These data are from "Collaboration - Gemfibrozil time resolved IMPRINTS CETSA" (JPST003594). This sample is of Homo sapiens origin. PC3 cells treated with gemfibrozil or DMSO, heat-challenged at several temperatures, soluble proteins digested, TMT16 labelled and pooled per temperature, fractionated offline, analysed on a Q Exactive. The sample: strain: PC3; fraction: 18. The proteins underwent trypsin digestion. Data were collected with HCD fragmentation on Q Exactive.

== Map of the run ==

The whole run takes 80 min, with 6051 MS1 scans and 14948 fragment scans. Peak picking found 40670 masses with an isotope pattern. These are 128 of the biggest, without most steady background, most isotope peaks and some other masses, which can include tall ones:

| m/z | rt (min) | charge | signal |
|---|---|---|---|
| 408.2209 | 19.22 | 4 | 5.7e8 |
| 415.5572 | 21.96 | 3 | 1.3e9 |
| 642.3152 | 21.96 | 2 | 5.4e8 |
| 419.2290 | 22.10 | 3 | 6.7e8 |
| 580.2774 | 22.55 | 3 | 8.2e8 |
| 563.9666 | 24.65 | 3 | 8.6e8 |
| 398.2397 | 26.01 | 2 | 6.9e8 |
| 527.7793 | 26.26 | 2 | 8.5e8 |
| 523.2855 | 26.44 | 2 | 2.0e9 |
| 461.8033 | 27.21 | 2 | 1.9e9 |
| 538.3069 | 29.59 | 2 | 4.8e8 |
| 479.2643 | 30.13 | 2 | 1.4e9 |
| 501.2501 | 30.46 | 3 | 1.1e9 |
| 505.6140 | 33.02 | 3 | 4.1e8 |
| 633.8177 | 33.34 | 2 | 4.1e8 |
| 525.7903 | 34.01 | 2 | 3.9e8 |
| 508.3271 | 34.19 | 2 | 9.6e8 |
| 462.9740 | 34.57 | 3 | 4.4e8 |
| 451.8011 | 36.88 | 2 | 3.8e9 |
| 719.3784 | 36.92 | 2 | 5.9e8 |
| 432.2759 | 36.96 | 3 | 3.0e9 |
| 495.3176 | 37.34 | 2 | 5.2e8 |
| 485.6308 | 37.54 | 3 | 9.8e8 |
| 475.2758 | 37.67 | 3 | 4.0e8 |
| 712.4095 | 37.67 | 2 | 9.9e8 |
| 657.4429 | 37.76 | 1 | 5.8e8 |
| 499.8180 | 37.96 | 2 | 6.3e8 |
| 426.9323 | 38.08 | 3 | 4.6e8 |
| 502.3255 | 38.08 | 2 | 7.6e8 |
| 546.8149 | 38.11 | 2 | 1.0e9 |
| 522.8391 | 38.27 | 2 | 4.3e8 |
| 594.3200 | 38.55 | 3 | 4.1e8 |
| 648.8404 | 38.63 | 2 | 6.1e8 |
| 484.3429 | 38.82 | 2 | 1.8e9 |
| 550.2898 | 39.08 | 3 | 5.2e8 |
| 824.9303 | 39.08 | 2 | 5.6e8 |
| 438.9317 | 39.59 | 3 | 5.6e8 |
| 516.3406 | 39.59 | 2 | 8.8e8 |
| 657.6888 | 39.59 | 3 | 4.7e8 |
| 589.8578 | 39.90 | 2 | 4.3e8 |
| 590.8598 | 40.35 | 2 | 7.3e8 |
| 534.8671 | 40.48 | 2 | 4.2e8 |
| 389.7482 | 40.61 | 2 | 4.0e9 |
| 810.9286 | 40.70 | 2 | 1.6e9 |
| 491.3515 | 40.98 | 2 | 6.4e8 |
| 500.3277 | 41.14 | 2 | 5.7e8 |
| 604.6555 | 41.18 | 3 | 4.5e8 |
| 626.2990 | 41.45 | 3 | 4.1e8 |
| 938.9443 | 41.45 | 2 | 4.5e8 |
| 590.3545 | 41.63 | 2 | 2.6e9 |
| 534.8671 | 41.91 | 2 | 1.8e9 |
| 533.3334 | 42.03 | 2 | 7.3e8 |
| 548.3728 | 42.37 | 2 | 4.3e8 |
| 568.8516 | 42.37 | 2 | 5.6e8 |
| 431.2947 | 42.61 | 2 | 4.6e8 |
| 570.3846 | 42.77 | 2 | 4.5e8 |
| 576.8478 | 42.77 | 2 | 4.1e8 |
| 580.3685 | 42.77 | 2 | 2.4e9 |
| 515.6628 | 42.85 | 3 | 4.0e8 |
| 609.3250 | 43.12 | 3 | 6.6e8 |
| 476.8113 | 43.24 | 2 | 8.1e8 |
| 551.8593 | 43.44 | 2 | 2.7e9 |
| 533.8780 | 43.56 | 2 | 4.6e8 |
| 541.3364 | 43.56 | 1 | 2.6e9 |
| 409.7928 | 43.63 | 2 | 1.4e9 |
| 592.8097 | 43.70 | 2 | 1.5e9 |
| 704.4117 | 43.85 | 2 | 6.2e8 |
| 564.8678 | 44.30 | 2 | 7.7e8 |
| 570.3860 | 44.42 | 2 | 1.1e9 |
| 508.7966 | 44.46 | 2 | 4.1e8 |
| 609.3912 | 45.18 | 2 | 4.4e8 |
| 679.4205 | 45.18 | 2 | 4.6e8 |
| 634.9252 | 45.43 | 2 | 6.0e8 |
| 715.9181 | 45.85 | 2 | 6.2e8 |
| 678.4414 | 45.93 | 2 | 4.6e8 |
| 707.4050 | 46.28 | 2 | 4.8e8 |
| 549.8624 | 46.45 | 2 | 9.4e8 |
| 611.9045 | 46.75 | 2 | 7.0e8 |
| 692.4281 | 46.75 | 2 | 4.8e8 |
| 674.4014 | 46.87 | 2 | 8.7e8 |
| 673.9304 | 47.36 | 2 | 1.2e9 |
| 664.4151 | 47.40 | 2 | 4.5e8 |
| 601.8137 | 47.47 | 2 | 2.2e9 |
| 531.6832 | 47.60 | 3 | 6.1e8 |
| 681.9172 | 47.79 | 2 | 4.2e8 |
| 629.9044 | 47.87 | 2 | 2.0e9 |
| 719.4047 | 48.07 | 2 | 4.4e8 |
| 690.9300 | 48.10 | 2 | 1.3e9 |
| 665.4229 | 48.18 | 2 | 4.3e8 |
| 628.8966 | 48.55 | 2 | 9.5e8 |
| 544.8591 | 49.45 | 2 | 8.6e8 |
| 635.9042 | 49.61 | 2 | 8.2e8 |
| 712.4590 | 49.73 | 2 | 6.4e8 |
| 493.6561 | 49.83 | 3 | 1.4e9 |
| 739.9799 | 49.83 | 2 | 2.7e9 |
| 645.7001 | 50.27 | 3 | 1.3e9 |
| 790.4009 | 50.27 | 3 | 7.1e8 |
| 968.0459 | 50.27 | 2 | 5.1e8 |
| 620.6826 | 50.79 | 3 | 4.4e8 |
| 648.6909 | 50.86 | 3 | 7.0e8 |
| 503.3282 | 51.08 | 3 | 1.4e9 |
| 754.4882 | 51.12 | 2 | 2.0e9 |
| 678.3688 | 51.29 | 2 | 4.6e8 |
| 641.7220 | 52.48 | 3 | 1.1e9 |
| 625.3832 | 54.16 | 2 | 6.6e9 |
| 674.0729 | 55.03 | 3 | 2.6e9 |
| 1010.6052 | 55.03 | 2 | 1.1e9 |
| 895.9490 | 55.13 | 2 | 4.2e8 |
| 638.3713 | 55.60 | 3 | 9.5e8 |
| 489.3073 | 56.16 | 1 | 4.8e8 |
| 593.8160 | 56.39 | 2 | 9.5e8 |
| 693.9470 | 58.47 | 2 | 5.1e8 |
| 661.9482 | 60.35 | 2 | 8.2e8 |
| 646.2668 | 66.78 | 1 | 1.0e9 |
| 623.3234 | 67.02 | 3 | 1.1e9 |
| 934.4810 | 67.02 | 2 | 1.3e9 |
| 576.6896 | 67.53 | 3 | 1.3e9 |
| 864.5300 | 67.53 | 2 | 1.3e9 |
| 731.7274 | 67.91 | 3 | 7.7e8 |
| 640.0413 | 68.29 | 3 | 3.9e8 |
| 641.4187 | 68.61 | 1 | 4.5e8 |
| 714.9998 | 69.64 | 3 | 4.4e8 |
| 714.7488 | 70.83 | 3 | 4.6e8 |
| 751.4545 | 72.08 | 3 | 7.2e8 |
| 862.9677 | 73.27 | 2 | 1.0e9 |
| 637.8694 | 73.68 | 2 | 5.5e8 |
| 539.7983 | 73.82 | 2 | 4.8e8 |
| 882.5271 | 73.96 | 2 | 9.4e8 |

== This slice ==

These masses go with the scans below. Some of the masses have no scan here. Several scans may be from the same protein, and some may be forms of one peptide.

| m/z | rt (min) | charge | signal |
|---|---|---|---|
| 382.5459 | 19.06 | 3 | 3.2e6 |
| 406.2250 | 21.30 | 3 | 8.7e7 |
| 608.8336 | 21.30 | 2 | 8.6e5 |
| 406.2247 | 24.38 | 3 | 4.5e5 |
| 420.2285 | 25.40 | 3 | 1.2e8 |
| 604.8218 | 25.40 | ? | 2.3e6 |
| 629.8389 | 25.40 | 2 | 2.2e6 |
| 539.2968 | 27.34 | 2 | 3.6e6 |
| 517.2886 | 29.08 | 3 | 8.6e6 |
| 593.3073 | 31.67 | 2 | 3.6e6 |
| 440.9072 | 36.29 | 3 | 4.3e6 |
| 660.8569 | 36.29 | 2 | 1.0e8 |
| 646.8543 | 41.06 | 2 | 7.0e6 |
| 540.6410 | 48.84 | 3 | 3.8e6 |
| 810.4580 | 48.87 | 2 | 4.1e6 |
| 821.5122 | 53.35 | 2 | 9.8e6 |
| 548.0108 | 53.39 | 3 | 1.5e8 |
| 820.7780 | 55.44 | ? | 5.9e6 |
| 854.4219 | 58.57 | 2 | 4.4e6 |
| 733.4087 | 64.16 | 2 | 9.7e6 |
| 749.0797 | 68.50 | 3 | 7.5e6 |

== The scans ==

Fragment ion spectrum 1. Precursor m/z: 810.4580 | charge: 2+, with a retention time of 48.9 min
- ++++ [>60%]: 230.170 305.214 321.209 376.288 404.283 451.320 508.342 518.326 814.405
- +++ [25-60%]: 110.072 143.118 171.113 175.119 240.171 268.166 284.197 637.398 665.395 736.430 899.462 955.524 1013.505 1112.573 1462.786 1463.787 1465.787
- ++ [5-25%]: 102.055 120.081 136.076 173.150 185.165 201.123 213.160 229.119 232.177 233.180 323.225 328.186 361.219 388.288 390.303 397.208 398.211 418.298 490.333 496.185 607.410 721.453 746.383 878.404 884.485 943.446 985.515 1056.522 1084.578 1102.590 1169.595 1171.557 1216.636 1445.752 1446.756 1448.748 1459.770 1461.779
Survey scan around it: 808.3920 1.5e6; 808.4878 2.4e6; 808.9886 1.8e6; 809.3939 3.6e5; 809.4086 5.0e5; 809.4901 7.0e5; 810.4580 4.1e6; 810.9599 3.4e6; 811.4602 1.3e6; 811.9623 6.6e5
Peaks accounted for:
* 120.081 = Imm-F
* 305.214 = whole tag
* 376.288 = a1
* 404.283 = b1
* 451.320 = y1
* 490.333 = a2
* 496.185 = int(NFAM(+31.99))
* 508.342 = y2
* 518.326 = b2
* 607.410 = y3
* 637.398 = a3
* 665.395 = b3
* 721.453 = y4
* 736.430 = b4
* 884.485 = y5
* 899.462 = b5
* 955.524 = y6
* 985.515 = a6
* 1013.505 = b6
* 1084.578 = a7
* 1102.590 = y7
* 1112.573 = b7
* 1169.595 = b8
* 1216.636 = y8
Assignment: (+304.21)-VNFAM(+31.99)NVGK(+304.21)
Confidence: 90%

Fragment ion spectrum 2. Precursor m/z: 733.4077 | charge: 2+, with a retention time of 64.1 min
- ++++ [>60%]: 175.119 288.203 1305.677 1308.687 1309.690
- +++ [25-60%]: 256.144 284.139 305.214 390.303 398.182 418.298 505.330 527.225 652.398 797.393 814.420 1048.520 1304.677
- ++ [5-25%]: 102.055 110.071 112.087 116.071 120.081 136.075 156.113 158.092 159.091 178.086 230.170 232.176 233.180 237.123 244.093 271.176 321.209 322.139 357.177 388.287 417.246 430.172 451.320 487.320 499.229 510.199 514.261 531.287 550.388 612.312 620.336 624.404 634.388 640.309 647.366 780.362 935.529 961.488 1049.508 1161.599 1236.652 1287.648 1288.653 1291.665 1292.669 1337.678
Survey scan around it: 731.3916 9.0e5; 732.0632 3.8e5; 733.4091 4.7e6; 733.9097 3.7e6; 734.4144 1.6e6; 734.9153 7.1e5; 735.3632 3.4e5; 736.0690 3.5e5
Peaks accounted for:
* 102.055 = Imm-E
* 112.087 = Imm-R-NH3
* 120.081 = Imm-F
* 158.092 = y1-NH3
* 159.091 = Imm-W
* 175.119 = y1
* 244.093 = int(NE)
* 256.144 = int(PW-CO)
* 271.176 = y2-NH3
* 284.139 = int(PW)
* 288.203 = y2
* 305.214 = whole tag
* 357.177 = int(NEI)
* 390.303 = a1
* 398.182 = int(PWN)
* 417.246 = y3
* 418.298 = b1
* 430.172 = int(WNE)
* 487.320 = b2-H2O
* 505.330 = b2
* 514.261 = y4-NH3
* 527.225 = int(PWNE)
* 531.287 = y4
* 624.404 = a3
* 634.388 = b3-H2O
* 640.309 = int(PWNEI)
* 652.398 = b3
* 797.393 = y6-NH3
* 814.420 = y6
* 935.529 = b5
* 961.488 = y7
* 1048.520 = y8
* 1161.599 = b7-NH3
Assignment: (+304.21)-ISFPWNEIR
Confidence: 99%

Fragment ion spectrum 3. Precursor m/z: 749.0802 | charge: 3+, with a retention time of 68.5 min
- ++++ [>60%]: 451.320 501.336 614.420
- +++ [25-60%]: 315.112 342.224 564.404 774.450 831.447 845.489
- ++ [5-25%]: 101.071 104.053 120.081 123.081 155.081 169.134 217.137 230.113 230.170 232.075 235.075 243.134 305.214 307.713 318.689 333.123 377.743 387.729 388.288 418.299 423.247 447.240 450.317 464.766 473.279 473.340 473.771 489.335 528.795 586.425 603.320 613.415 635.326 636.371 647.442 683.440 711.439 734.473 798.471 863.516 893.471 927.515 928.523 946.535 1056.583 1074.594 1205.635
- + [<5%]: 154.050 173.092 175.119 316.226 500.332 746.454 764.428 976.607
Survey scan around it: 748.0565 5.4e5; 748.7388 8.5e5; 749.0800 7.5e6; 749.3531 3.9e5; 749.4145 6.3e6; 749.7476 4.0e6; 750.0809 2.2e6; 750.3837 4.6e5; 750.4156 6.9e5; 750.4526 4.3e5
Peaks accounted for:
* 101.071 = Imm-Q
* 104.053 = Imm-M
* 155.081 = int(AT-H2O)
* 173.092 = int(AT)
* 230.113 = int(TQ)
* 232.075 = int(C(+57.02)A)
* 235.075 = int(SM(+15.99))
* 243.134 = int(LE)
* 305.214 = whole tag
* 315.112 = int(C(+57.02)AT-H2O)
* 333.123 = int(C(+57.02)AT)
* 451.320 = y1
* 473.340 = a2
* 501.336 = b2
* 564.404 = y2
* 586.425 = a3
* 614.420 = b3
* 647.442 = y3-CH4SO
* 711.439 = y3
* 734.473 = y4-CH4SO
* 746.454 = a4
* 774.450 = b4
* 798.471 = y4
* 845.489 = b5
* 863.516 = y5-CH4SO
* 927.515 = y5
* 928.523 = b6-H2O
* 946.535 = b6
* 1056.583 = b7-H2O
* 1074.594 = b7
* 1205.635 = b8
Assignment: (+304.21)-PVIC(+57.02)ATQMLESM(+15.99)IK(+304.21)
Confidence: 99%

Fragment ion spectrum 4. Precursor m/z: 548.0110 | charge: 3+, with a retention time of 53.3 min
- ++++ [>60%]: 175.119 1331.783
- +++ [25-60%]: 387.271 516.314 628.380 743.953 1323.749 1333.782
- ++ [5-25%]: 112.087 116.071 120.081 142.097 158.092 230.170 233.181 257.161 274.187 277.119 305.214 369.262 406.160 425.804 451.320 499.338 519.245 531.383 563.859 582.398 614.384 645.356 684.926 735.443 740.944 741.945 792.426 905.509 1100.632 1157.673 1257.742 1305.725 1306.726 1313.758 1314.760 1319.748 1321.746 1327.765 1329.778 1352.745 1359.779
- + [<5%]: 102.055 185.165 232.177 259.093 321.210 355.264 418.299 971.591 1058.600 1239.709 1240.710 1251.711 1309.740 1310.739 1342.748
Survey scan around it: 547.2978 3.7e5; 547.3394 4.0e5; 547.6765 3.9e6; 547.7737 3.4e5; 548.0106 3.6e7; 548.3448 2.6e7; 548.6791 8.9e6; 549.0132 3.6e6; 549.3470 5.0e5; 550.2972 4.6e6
Peaks accounted for:
* 102.055 = Imm-E
* 112.087 = Imm-R-NH3
* 120.081 = Imm-F
* 158.092 = y1-NH3
* 175.119 = y1
* 257.161 = y2-NH3
* 274.187 = y2
* 305.214 = whole tag
* 369.262 = b1++
* 387.271 = y3
* 406.160 = int(FEE)
* 425.804 = b2++
* 499.338 = b3++
* 516.314 = y4
* 519.245 = int(LFEE)
* 563.859 = b4++
* 628.380 = b5++
* 645.356 = y5
* 684.926 = b6++
* 792.426 = y6
* 905.509 = y7
Assignment: (+304.21)-K(+304.21)LFEELVR
Confidence: 99%

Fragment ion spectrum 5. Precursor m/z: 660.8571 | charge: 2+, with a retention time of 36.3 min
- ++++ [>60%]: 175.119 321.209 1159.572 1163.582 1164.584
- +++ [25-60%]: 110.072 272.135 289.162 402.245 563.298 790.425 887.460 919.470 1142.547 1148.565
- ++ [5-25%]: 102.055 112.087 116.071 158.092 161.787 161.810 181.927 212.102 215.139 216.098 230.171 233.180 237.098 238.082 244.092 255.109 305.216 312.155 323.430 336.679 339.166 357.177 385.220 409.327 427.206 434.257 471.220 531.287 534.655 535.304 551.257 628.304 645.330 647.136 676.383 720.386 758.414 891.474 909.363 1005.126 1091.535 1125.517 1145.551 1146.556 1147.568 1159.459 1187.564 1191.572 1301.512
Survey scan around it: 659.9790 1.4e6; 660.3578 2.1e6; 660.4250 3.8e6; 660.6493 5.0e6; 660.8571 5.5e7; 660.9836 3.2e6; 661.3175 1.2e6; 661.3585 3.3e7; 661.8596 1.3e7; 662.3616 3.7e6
Peaks accounted for:
* 102.055 = Imm-E
* 112.087 = Imm-R-NH3
* 158.092 = y1-NH3
* 175.119 = y1
* 272.135 = y2-NH3
* 289.162 = y2
* 305.216 = whole tag
* 339.166 = int(EIN-H2O)
* 357.177 = int(EIN)
* 385.220 = y3-NH3
* 402.245 = y3
* 434.257 = b1
* 471.220 = int(NELN)
* 531.287 = y4
* 535.304 = a2
* 563.298 = b2
* 628.304 = y5-NH3
* 645.330 = y5
* 676.383 = b3
* 758.414 = y6
* 790.425 = b4
* 887.460 = y7
* 891.474 = a5
* 919.470 = b5
Assignment: (+304.21)-EEINELNR
Confidence: 99%

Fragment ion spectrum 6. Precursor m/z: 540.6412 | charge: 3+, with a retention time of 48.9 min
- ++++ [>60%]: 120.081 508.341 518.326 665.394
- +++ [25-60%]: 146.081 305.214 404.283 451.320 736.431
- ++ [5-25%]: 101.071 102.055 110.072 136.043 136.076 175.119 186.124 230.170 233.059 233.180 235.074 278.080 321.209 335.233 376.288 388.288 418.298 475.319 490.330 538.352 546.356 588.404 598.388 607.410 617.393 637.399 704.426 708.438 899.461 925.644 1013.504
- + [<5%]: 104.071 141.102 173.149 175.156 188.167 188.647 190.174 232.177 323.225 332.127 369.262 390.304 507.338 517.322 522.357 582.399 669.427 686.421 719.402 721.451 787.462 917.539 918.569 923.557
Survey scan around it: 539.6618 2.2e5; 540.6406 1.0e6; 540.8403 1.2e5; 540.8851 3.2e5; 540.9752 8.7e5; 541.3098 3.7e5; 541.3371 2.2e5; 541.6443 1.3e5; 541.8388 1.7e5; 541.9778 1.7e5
The same neutral mass as scan 1, in a different charge state and at about the same time. The peaks in common include scan 1's b3, b4, b5, b6, y1, y2, y3 and y4.
Peaks accounted for:
* 120.081 = Imm-F
* 235.074 = int(AM(+31.99))
* 278.080 = int(M(+31.99)N)
* 305.214 = whole tag
* 376.288 = a1
* 404.283 = b1
* 451.320 = y1
* 490.330 = a2
* 508.341 = y2
* 518.326 = b2
* 607.410 = y3
* 637.399 = a3
* 665.394 = b3
* 704.426 = y4-NH3
* 708.438 = a4
* 719.402 = b4-NH3
* 721.451 = y4
* 736.431 = b4
* 899.461 = b5
* 1013.504 = b6
Assignment: (+304.21)-VNFAM(+31.99)NVGK(+304.21)
Confidence: 90%

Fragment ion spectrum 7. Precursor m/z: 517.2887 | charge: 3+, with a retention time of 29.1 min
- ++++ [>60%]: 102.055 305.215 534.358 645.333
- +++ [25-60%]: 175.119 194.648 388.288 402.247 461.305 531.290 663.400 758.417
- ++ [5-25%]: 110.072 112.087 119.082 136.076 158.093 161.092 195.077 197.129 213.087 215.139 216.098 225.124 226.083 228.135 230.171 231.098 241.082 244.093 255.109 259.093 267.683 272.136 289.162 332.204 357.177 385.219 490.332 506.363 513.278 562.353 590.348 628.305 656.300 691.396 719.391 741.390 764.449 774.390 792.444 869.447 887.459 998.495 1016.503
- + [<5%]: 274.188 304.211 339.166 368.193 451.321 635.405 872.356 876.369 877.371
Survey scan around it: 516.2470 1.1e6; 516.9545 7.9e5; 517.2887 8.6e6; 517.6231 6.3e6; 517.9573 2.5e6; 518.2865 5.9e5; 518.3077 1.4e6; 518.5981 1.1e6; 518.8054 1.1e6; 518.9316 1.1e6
Compared with scan 5, the neutral mass is about 229.14 Da heavier. Shared peaks include scan 5's y1, y2, y3, y4, y5, y6 and y7. Moved by the same mass: scan 5's b1 to 663.400 (b3 here), b2 to 792.444 (b4 here).
Peaks accounted for:
* 102.055 = Imm-E
* 112.087 = Imm-R-NH3
* 158.093 = y1-NH3
* 175.119 = y1
* 216.098 = int(NE-CO)
* 226.083 = int(NE-H2O)
* 228.135 = int(IN)
* 231.098 = int(EE-CO)
* 241.082 = int(EE-H2O)
* 244.093 = int(NE)
* 259.093 = int(EE)
* 267.683 = b2++
* 272.136 = y2-NH3
* 289.162 = y2
* 305.215 = whole tag
* 332.204 = b3++
* 339.166 = int(EIN-H2O)
* 357.177 = int(EIN)
* 385.219 = y3-NH3
* 402.247 = y3
* 506.363 = a2
* 513.278 = y4-H2O
* 531.290 = y4
* 534.358 = b2
* 562.353 = int(K(+304.21)E)
* 628.305 = y5-NH3
* 635.405 = a3
* 645.333 = y5
* 663.400 = b3
* 691.396 = int(K(+304.21)EE)
* 741.390 = y6-NH3
* 758.417 = y6
* 764.449 = a4
* 792.444 = b4
* 869.447 = y7-H2O
* 887.459 = y7
* 998.495 = y8-H2O
* 1016.503 = y8
Assignment: TK(+304.21)EEINELNR
Confidence: 99%

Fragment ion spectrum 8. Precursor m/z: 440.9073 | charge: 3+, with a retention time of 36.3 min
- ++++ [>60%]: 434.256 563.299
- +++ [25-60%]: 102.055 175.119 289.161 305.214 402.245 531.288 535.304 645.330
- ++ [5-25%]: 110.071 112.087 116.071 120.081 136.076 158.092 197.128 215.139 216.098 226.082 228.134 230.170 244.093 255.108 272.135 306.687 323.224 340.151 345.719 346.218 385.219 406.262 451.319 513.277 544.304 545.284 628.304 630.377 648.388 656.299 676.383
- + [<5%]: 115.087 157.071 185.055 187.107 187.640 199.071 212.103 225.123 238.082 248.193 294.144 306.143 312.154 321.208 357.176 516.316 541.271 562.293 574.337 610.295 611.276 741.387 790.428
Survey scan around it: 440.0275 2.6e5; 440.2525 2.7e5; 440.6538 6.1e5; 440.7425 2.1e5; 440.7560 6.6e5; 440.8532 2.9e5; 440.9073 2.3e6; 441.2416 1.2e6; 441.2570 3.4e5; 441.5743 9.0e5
The same neutral mass as scan 5, in a different charge state and at about the same time. Recurring here: scan 5's b2, b3, b4, y1, y2, y3, y4 and y5.
Peaks accounted for:
* 102.055 = Imm-E
* 112.087 = Imm-R-NH3
* 158.092 = y1-NH3
* 175.119 = y1
* 216.098 = int(NE-CO)
* 226.082 = int(NE-H2O)
* 228.134 = int(IN)
* 244.093 = int(NE)
* 272.135 = y2-NH3
* 289.161 = y2
* 305.214 = whole tag
* 357.176 = int(EIN)
* 385.219 = y3-NH3
* 402.245 = y3
* 406.262 = a1
* 434.256 = b1
* 513.277 = y4-H2O
* 531.288 = y4
* 535.304 = a2
* 545.284 = b2-H2O
* 563.299 = b2
* 628.304 = y5-NH3
* 645.330 = y5
* 648.388 = a3
* 676.383 = b3
* 741.387 = y6-NH3
* 790.428 = b4
Assignment: (+304.21)-EEINELNR
Confidence: 99%

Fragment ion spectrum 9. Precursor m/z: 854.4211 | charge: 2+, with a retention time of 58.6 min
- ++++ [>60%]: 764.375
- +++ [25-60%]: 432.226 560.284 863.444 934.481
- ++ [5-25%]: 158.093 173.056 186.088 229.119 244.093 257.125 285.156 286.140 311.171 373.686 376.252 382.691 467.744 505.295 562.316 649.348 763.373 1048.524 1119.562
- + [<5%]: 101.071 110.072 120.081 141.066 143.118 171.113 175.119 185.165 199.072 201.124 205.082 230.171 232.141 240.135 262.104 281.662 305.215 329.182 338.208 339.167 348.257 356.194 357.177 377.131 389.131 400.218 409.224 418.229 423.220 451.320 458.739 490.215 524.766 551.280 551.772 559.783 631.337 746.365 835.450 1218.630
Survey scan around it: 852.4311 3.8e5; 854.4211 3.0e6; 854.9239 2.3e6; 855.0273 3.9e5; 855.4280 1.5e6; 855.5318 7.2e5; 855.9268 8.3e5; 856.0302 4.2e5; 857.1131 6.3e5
Peaks accounted for:
* 143.118 = int(VA-CO)
* 158.093 = int(AN-CO)
* 171.113 = int(VA)
* 173.056 = int(DG)
* 186.088 = int(AN)
* 201.124 = int(LD-CO)
* 205.082 = y2
* 229.119 = int(LD)
* 244.093 = y3-H2O
* 257.125 = int(ANA)
* 262.104 = y3
* 285.156 = int(VAN)
* 286.140 = int(DVA)
* 305.215 = whole tag
* 348.257 = a1
* 356.194 = int(VANA)
* 357.177 = int(LDGA)
* 376.252 = b1
* 377.131 = y4
* 389.131 = int(EGSD)
* 490.215 = y5
* 505.295 = b2
* 562.316 = b3
* 631.337 = b4-H2O
* 649.348 = b4
* 746.365 = b5-H2O
* 764.375 = b5
* 835.450 = a6
* 863.444 = b6
* 934.481 = b7
* 1048.524 = b8
* 1119.562 = b9
* 1218.630 = b10
Assignment: (+304.21)-AEGSDVANAVLDGAD
Confidence: 99%

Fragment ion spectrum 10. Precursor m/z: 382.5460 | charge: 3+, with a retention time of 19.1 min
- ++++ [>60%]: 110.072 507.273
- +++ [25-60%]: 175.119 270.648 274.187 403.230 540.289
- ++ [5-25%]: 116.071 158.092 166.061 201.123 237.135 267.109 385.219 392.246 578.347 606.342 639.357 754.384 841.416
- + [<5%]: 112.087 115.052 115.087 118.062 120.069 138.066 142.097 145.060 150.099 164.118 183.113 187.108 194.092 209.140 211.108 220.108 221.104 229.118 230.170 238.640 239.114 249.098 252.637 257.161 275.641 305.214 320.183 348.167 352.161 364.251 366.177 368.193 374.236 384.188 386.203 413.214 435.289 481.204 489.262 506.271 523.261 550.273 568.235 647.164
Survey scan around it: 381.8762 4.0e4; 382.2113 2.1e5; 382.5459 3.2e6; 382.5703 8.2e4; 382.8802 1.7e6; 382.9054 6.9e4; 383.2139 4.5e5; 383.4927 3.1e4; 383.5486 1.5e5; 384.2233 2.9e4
Peaks accounted for:
* 110.072 = Imm-H
* 112.087 = Imm-R-NH3
* 158.092 = y1-NH3
* 175.119 = y1
* 201.123 = int(EV-CO)
* 209.140 = int(VH-CO)
* 211.108 = int(EV-H2O)
* 229.118 = int(EV)
* 237.135 = int(VH)
* 239.114 = int(HE-CO)
* 249.098 = int(HE-H2O)
* 257.161 = y2-NH3
* 267.109 = int(HE)
* 270.648 = y4++
* 274.187 = y2
* 305.214 = whole tag
* 320.183 = y5++
* 348.167 = int(VHE-H2O)
* 352.161 = int(DVH)
* 364.251 = a1
* 366.177 = int(VHE)
* 385.219 = y3-H2O
* 386.203 = y3-NH3
* 392.246 = b1
* 403.230 = y3
* 481.204 = int(DVHE)
* 489.262 = b2-H2O
* 507.273 = b2
* 523.261 = y4-NH3
* 540.289 = y4
* 578.347 = a3
* 606.342 = b3
* 639.357 = y5
* 754.384 = y6
Assignment: (+304.21)-SDVHEVR
Confidence: 99%

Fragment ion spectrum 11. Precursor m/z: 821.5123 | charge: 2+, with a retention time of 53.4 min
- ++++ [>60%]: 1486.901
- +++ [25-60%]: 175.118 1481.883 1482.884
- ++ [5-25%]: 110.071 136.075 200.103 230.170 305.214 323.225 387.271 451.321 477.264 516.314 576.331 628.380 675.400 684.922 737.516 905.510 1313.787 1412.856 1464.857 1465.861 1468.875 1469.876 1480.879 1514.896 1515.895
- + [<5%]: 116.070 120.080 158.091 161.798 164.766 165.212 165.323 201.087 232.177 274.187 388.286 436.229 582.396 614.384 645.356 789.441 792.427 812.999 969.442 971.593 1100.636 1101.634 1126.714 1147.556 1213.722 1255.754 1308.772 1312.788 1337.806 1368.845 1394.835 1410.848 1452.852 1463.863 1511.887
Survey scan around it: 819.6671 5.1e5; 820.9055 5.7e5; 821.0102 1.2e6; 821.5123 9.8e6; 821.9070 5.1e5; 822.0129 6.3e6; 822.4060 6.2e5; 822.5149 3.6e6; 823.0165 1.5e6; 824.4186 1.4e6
The same neutral mass as scan 4, in a different charge state and at about the same time. The peaks in common include that scan's b6++, y1, y2, y3, y4, y5, y6 and y7.
Peaks accounted for:
* 120.080 = Imm-F
* 158.091 = y1-NH3
* 175.118 = y1
* 274.187 = y2
* 305.214 = whole tag
* 387.271 = y3
* 516.314 = y4
* 628.380 = b5++
* 645.356 = y5
* 684.922 = b6++
* 737.516 = b1
* 792.427 = y6
* 812.999 = p-NH3++
* 905.510 = y7
* 1126.714 = b4
* 1255.754 = b5
* 1368.845 = b6
Assignment: (+304.21)-K(+304.21)LFEELVR
Confidence: 99%

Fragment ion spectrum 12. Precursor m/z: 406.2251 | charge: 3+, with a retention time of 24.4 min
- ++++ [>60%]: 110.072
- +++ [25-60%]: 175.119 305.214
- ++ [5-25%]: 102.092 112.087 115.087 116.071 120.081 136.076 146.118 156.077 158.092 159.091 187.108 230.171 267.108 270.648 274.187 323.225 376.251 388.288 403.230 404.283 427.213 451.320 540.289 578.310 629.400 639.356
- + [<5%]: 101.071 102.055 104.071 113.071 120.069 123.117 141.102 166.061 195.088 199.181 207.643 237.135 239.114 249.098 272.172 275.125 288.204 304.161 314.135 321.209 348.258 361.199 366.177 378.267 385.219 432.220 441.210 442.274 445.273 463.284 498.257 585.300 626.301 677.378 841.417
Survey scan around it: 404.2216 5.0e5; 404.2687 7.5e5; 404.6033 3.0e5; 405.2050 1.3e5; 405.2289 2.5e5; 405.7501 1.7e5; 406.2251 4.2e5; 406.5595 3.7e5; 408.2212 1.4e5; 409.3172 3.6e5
Relative to scan 10, the neutral mass is about 71.04 Da heavier. Shared peaks include scan 10's y1, y2, y3, y4, y4++ and y5. Moved by the same mass: scan 10's b1 to 463.284 (b2 here), b2 to 578.310 (b3 here), b3 to 677.378 (b4 here).
Peaks accounted for:
* 102.055 = Imm-E
* 110.072 = Imm-H
* 112.087 = Imm-R-NH3
* 158.092 = y1-NH3
* 175.119 = y1
* 237.135 = int(VH)
* 239.114 = int(HE-CO)
* 249.098 = int(HE-H2O)
* 267.108 = int(HE)
* 270.648 = y4++
* 274.187 = y2
* 305.214 = whole tag
* 348.258 = a1
* 366.177 = int(VHE)
* 376.251 = b1
* 385.219 = y3-H2O
* 403.230 = y3
* 445.273 = b2-H2O
* 463.284 = b2
* 540.289 = y4
* 578.310 = b3
* 639.356 = y5
* 677.378 = b4
* 841.417 = y7
Assignment: (+304.21)-ASDVHEVR
Confidence: 99%

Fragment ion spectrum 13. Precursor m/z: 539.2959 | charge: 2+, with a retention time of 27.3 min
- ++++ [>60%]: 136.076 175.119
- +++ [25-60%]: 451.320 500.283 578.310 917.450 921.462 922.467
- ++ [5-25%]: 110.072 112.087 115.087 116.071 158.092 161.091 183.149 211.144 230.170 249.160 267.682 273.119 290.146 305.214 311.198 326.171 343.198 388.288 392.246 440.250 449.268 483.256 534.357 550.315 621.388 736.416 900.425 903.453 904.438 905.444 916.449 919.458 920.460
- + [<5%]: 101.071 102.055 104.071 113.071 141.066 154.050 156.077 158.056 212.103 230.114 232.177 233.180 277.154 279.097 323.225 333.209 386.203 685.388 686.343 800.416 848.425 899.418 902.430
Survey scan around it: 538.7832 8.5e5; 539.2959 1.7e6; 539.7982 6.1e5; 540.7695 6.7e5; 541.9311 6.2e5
Peaks accounted for:
* 102.055 = Imm-E
* 112.087 = Imm-R-NH3
* 158.092 = y1-NH3
* 175.119 = y1
* 273.119 = y2-NH3
* 290.146 = y2
* 305.214 = whole tag
* 326.171 = int(PLD)
* 386.203 = y3-NH3
* 392.246 = b1
* 449.268 = b2
* 483.256 = y4-NH3
* 500.283 = y4
* 550.315 = a3
* 578.310 = b3
* 686.343 = y6
Assignment: (+304.21)-SGEPLDR
Confidence: 95%

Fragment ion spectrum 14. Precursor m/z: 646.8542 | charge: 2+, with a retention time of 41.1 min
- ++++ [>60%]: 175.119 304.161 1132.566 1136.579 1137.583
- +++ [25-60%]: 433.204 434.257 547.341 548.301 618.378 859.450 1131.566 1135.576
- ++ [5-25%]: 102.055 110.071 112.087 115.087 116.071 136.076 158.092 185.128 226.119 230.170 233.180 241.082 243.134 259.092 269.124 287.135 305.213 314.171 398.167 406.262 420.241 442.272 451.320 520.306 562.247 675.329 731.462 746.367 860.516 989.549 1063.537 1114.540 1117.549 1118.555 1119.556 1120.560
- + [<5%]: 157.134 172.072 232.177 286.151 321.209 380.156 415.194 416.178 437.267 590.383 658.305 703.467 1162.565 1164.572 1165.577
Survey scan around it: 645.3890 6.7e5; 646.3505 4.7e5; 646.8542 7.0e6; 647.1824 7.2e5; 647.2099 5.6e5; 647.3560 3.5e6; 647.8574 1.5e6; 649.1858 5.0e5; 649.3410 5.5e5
Peaks accounted for:
* 102.055 = Imm-E
* 112.087 = Imm-R-NH3
* 157.134 = int(LA-CO)
* 158.092 = y1-NH3
* 175.119 = y1
* 185.128 = int(LA)
* 241.082 = int(EE-H2O)
* 243.134 = int(LE)
* 259.092 = int(EE)
* 286.151 = y2-H2O
* 287.135 = y2-NH3
* 304.161 = y2
* 305.213 = whole tag
* 314.171 = int(ALE)
* 406.262 = a1
* 415.194 = y3-H2O
* 416.178 = y3-NH3
* 433.204 = y3
* 434.257 = b1
* 547.341 = b2
* 562.247 = y4
* 590.383 = a3
* 618.378 = b3
* 658.305 = y5-NH3
* 675.329 = y5
* 703.467 = a4
* 731.462 = b4
* 746.367 = y6
* 859.450 = y7
* 989.549 = b6
Assignment: (+304.21)-ELALEEER
Confidence: 99%

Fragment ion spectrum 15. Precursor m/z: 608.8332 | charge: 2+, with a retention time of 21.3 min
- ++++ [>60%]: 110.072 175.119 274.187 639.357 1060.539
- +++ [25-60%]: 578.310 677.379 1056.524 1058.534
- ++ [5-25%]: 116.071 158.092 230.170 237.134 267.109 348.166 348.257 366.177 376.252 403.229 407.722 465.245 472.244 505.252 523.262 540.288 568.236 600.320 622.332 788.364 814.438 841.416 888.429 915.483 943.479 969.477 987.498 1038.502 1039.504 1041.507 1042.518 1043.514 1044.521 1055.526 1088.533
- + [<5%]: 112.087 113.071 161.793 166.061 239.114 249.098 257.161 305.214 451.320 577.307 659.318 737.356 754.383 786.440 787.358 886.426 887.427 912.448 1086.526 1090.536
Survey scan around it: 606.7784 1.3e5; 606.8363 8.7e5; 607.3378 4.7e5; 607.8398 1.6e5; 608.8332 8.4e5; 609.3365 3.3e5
Same neutral mass as scan 12, at another charge, but 3 min earlier. Recurring here: that scan's b3, b4, y1, y2, y3, y4, y5 and y7.
Peaks accounted for:
* 110.072 = Imm-H
* 112.087 = Imm-R-NH3
* 158.092 = y1-NH3
* 175.119 = y1
* 237.134 = int(VH)
* 239.114 = int(HE-CO)
* 249.098 = int(HE-H2O)
* 257.161 = y2-NH3
* 267.109 = int(HE)
* 274.187 = y2
* 305.214 = whole tag
* 348.166 = int(VHE-H2O)
* 348.257 = a1
* 366.177 = int(VHE)
* 376.252 = b1
* 403.229 = y3
* 407.722 = b5++
* 465.245 = int(VHEV)
* 472.244 = b6++
* 523.262 = y4-NH3
* 540.288 = y4
* 578.310 = b3
* 600.320 = p-NH3++
* 622.332 = y5-NH3
* 639.357 = y5
* 677.379 = b4
* 737.356 = y6-NH3
* 754.383 = y6
* 786.440 = a5
* 814.438 = b5
* 841.416 = y7
* 915.483 = a6
* 943.479 = b6
Assignment: (+304.21)-ASDVHEVR
Confidence: 99%

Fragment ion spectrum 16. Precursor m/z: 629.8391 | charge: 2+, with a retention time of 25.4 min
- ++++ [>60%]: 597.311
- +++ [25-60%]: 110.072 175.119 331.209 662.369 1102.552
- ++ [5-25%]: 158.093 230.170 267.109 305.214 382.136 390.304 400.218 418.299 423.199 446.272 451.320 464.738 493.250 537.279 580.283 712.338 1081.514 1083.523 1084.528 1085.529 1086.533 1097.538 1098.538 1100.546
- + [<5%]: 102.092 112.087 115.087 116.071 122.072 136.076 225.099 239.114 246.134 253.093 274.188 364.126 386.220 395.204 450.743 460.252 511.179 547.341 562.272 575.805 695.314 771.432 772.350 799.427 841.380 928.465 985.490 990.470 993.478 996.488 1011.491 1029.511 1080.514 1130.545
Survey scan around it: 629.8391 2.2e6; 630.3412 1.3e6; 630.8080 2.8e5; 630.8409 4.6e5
Peaks accounted for:
* 110.072 = Imm-H
* 112.087 = Imm-R-NH3
* 158.093 = y1-NH3
* 175.119 = y1
* 225.099 = int(N(+0.98)H-CO)
* 239.114 = int(HE-CO)
* 253.093 = int(N(+0.98)H)
* 267.109 = int(HE)
* 274.188 = y2
* 305.214 = whole tag
* 331.209 = y3
* 364.126 = int(EN(+0.98)H-H2O)
* 382.136 = int(EN(+0.98)H)
* 390.304 = a1
* 400.218 = b4++
* 418.299 = b1
* 423.199 = int(HEGV)
* 460.252 = y4
* 464.738 = b5++
* 493.250 = b6++
* 511.179 = int(EN(+0.98)HE)
* 547.341 = b2
* 580.283 = y5-NH3
* 597.311 = y5
* 662.369 = b3
* 695.314 = y6-NH3
* 712.338 = y6
* 771.432 = a4
* 799.427 = b4
* 841.380 = y7
* 928.465 = b5
* 985.490 = b6
Assignment: (+304.21)-IEN(+0.98)HEGVR
Confidence: 99%

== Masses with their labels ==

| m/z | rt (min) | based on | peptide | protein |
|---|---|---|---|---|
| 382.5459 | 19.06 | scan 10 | (+304.21)-SDVHEVR | PKM |
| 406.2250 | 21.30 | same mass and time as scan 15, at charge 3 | (+304.21)-ASDVHEVR | PKM |
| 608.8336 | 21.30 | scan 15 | (+304.21)-ASDVHEVR | PKM |
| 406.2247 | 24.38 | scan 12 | (+304.21)-ASDVHEVR | PKM |
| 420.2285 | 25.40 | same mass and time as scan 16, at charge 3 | (+304.21)-IEN(+0.98)HEGVR | PKM |
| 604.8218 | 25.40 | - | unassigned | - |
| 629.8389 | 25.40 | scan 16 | (+304.21)-IEN(+0.98)HEGVR | PKM |
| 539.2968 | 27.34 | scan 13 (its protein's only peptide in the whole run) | (+304.21)-SGEPLDR | GTPBP3 (rests on one peptide) |
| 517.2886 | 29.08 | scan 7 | TK(+304.21)EEINELNR | KRT83 (or a close relative), a contaminant |
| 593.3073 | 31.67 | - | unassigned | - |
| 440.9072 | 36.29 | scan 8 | (+304.21)-EEINELNR | KRT83 (or a close relative), a contaminant |
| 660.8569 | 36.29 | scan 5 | (+304.21)-EEINELNR | KRT83 (or a close relative), a contaminant |
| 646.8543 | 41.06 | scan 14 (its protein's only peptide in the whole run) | (+304.21)-ELALEEER | BECN1 (rests on one peptide) |
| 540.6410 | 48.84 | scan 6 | (+304.21)-VNFAM(+31.99)NVGK(+304.21) | PKM |
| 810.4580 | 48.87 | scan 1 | (+304.21)-VNFAM(+31.99)NVGK(+304.21) | PKM |
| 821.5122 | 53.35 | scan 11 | (+304.21)-K(+304.21)LFEELVR | a variant or close relative of PKM |
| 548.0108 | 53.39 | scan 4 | (+304.21)-K(+304.21)LFEELVR | a variant or close relative of PKM |
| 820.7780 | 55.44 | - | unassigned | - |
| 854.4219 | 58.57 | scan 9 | (+304.21)-AEGSDVANAVLDGAD | PKM |
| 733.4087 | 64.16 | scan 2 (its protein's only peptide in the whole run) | (+304.21)-ISFPWNEIR | NF2 (rests on one peptide) |
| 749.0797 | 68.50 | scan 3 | (+304.21)-PVIC(+57.02)ATQMLESM(+15.99)IK(+304.21) | PKM |

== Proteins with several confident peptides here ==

- Scans 1, 3, 4, 6, 9, 10, 11, 12, 15 and 16: 7 peptides of Pyruvate kinase PKM (PKM, P14618) or of its close relatives.
- Scans 5, 7 and 8: 2 peptides of Keratin, type II cuticular Hb3 (KRT83, P78385), a common contaminant. These scans cover residues 323-332 of its 493 residues. Each could also come from a close relative.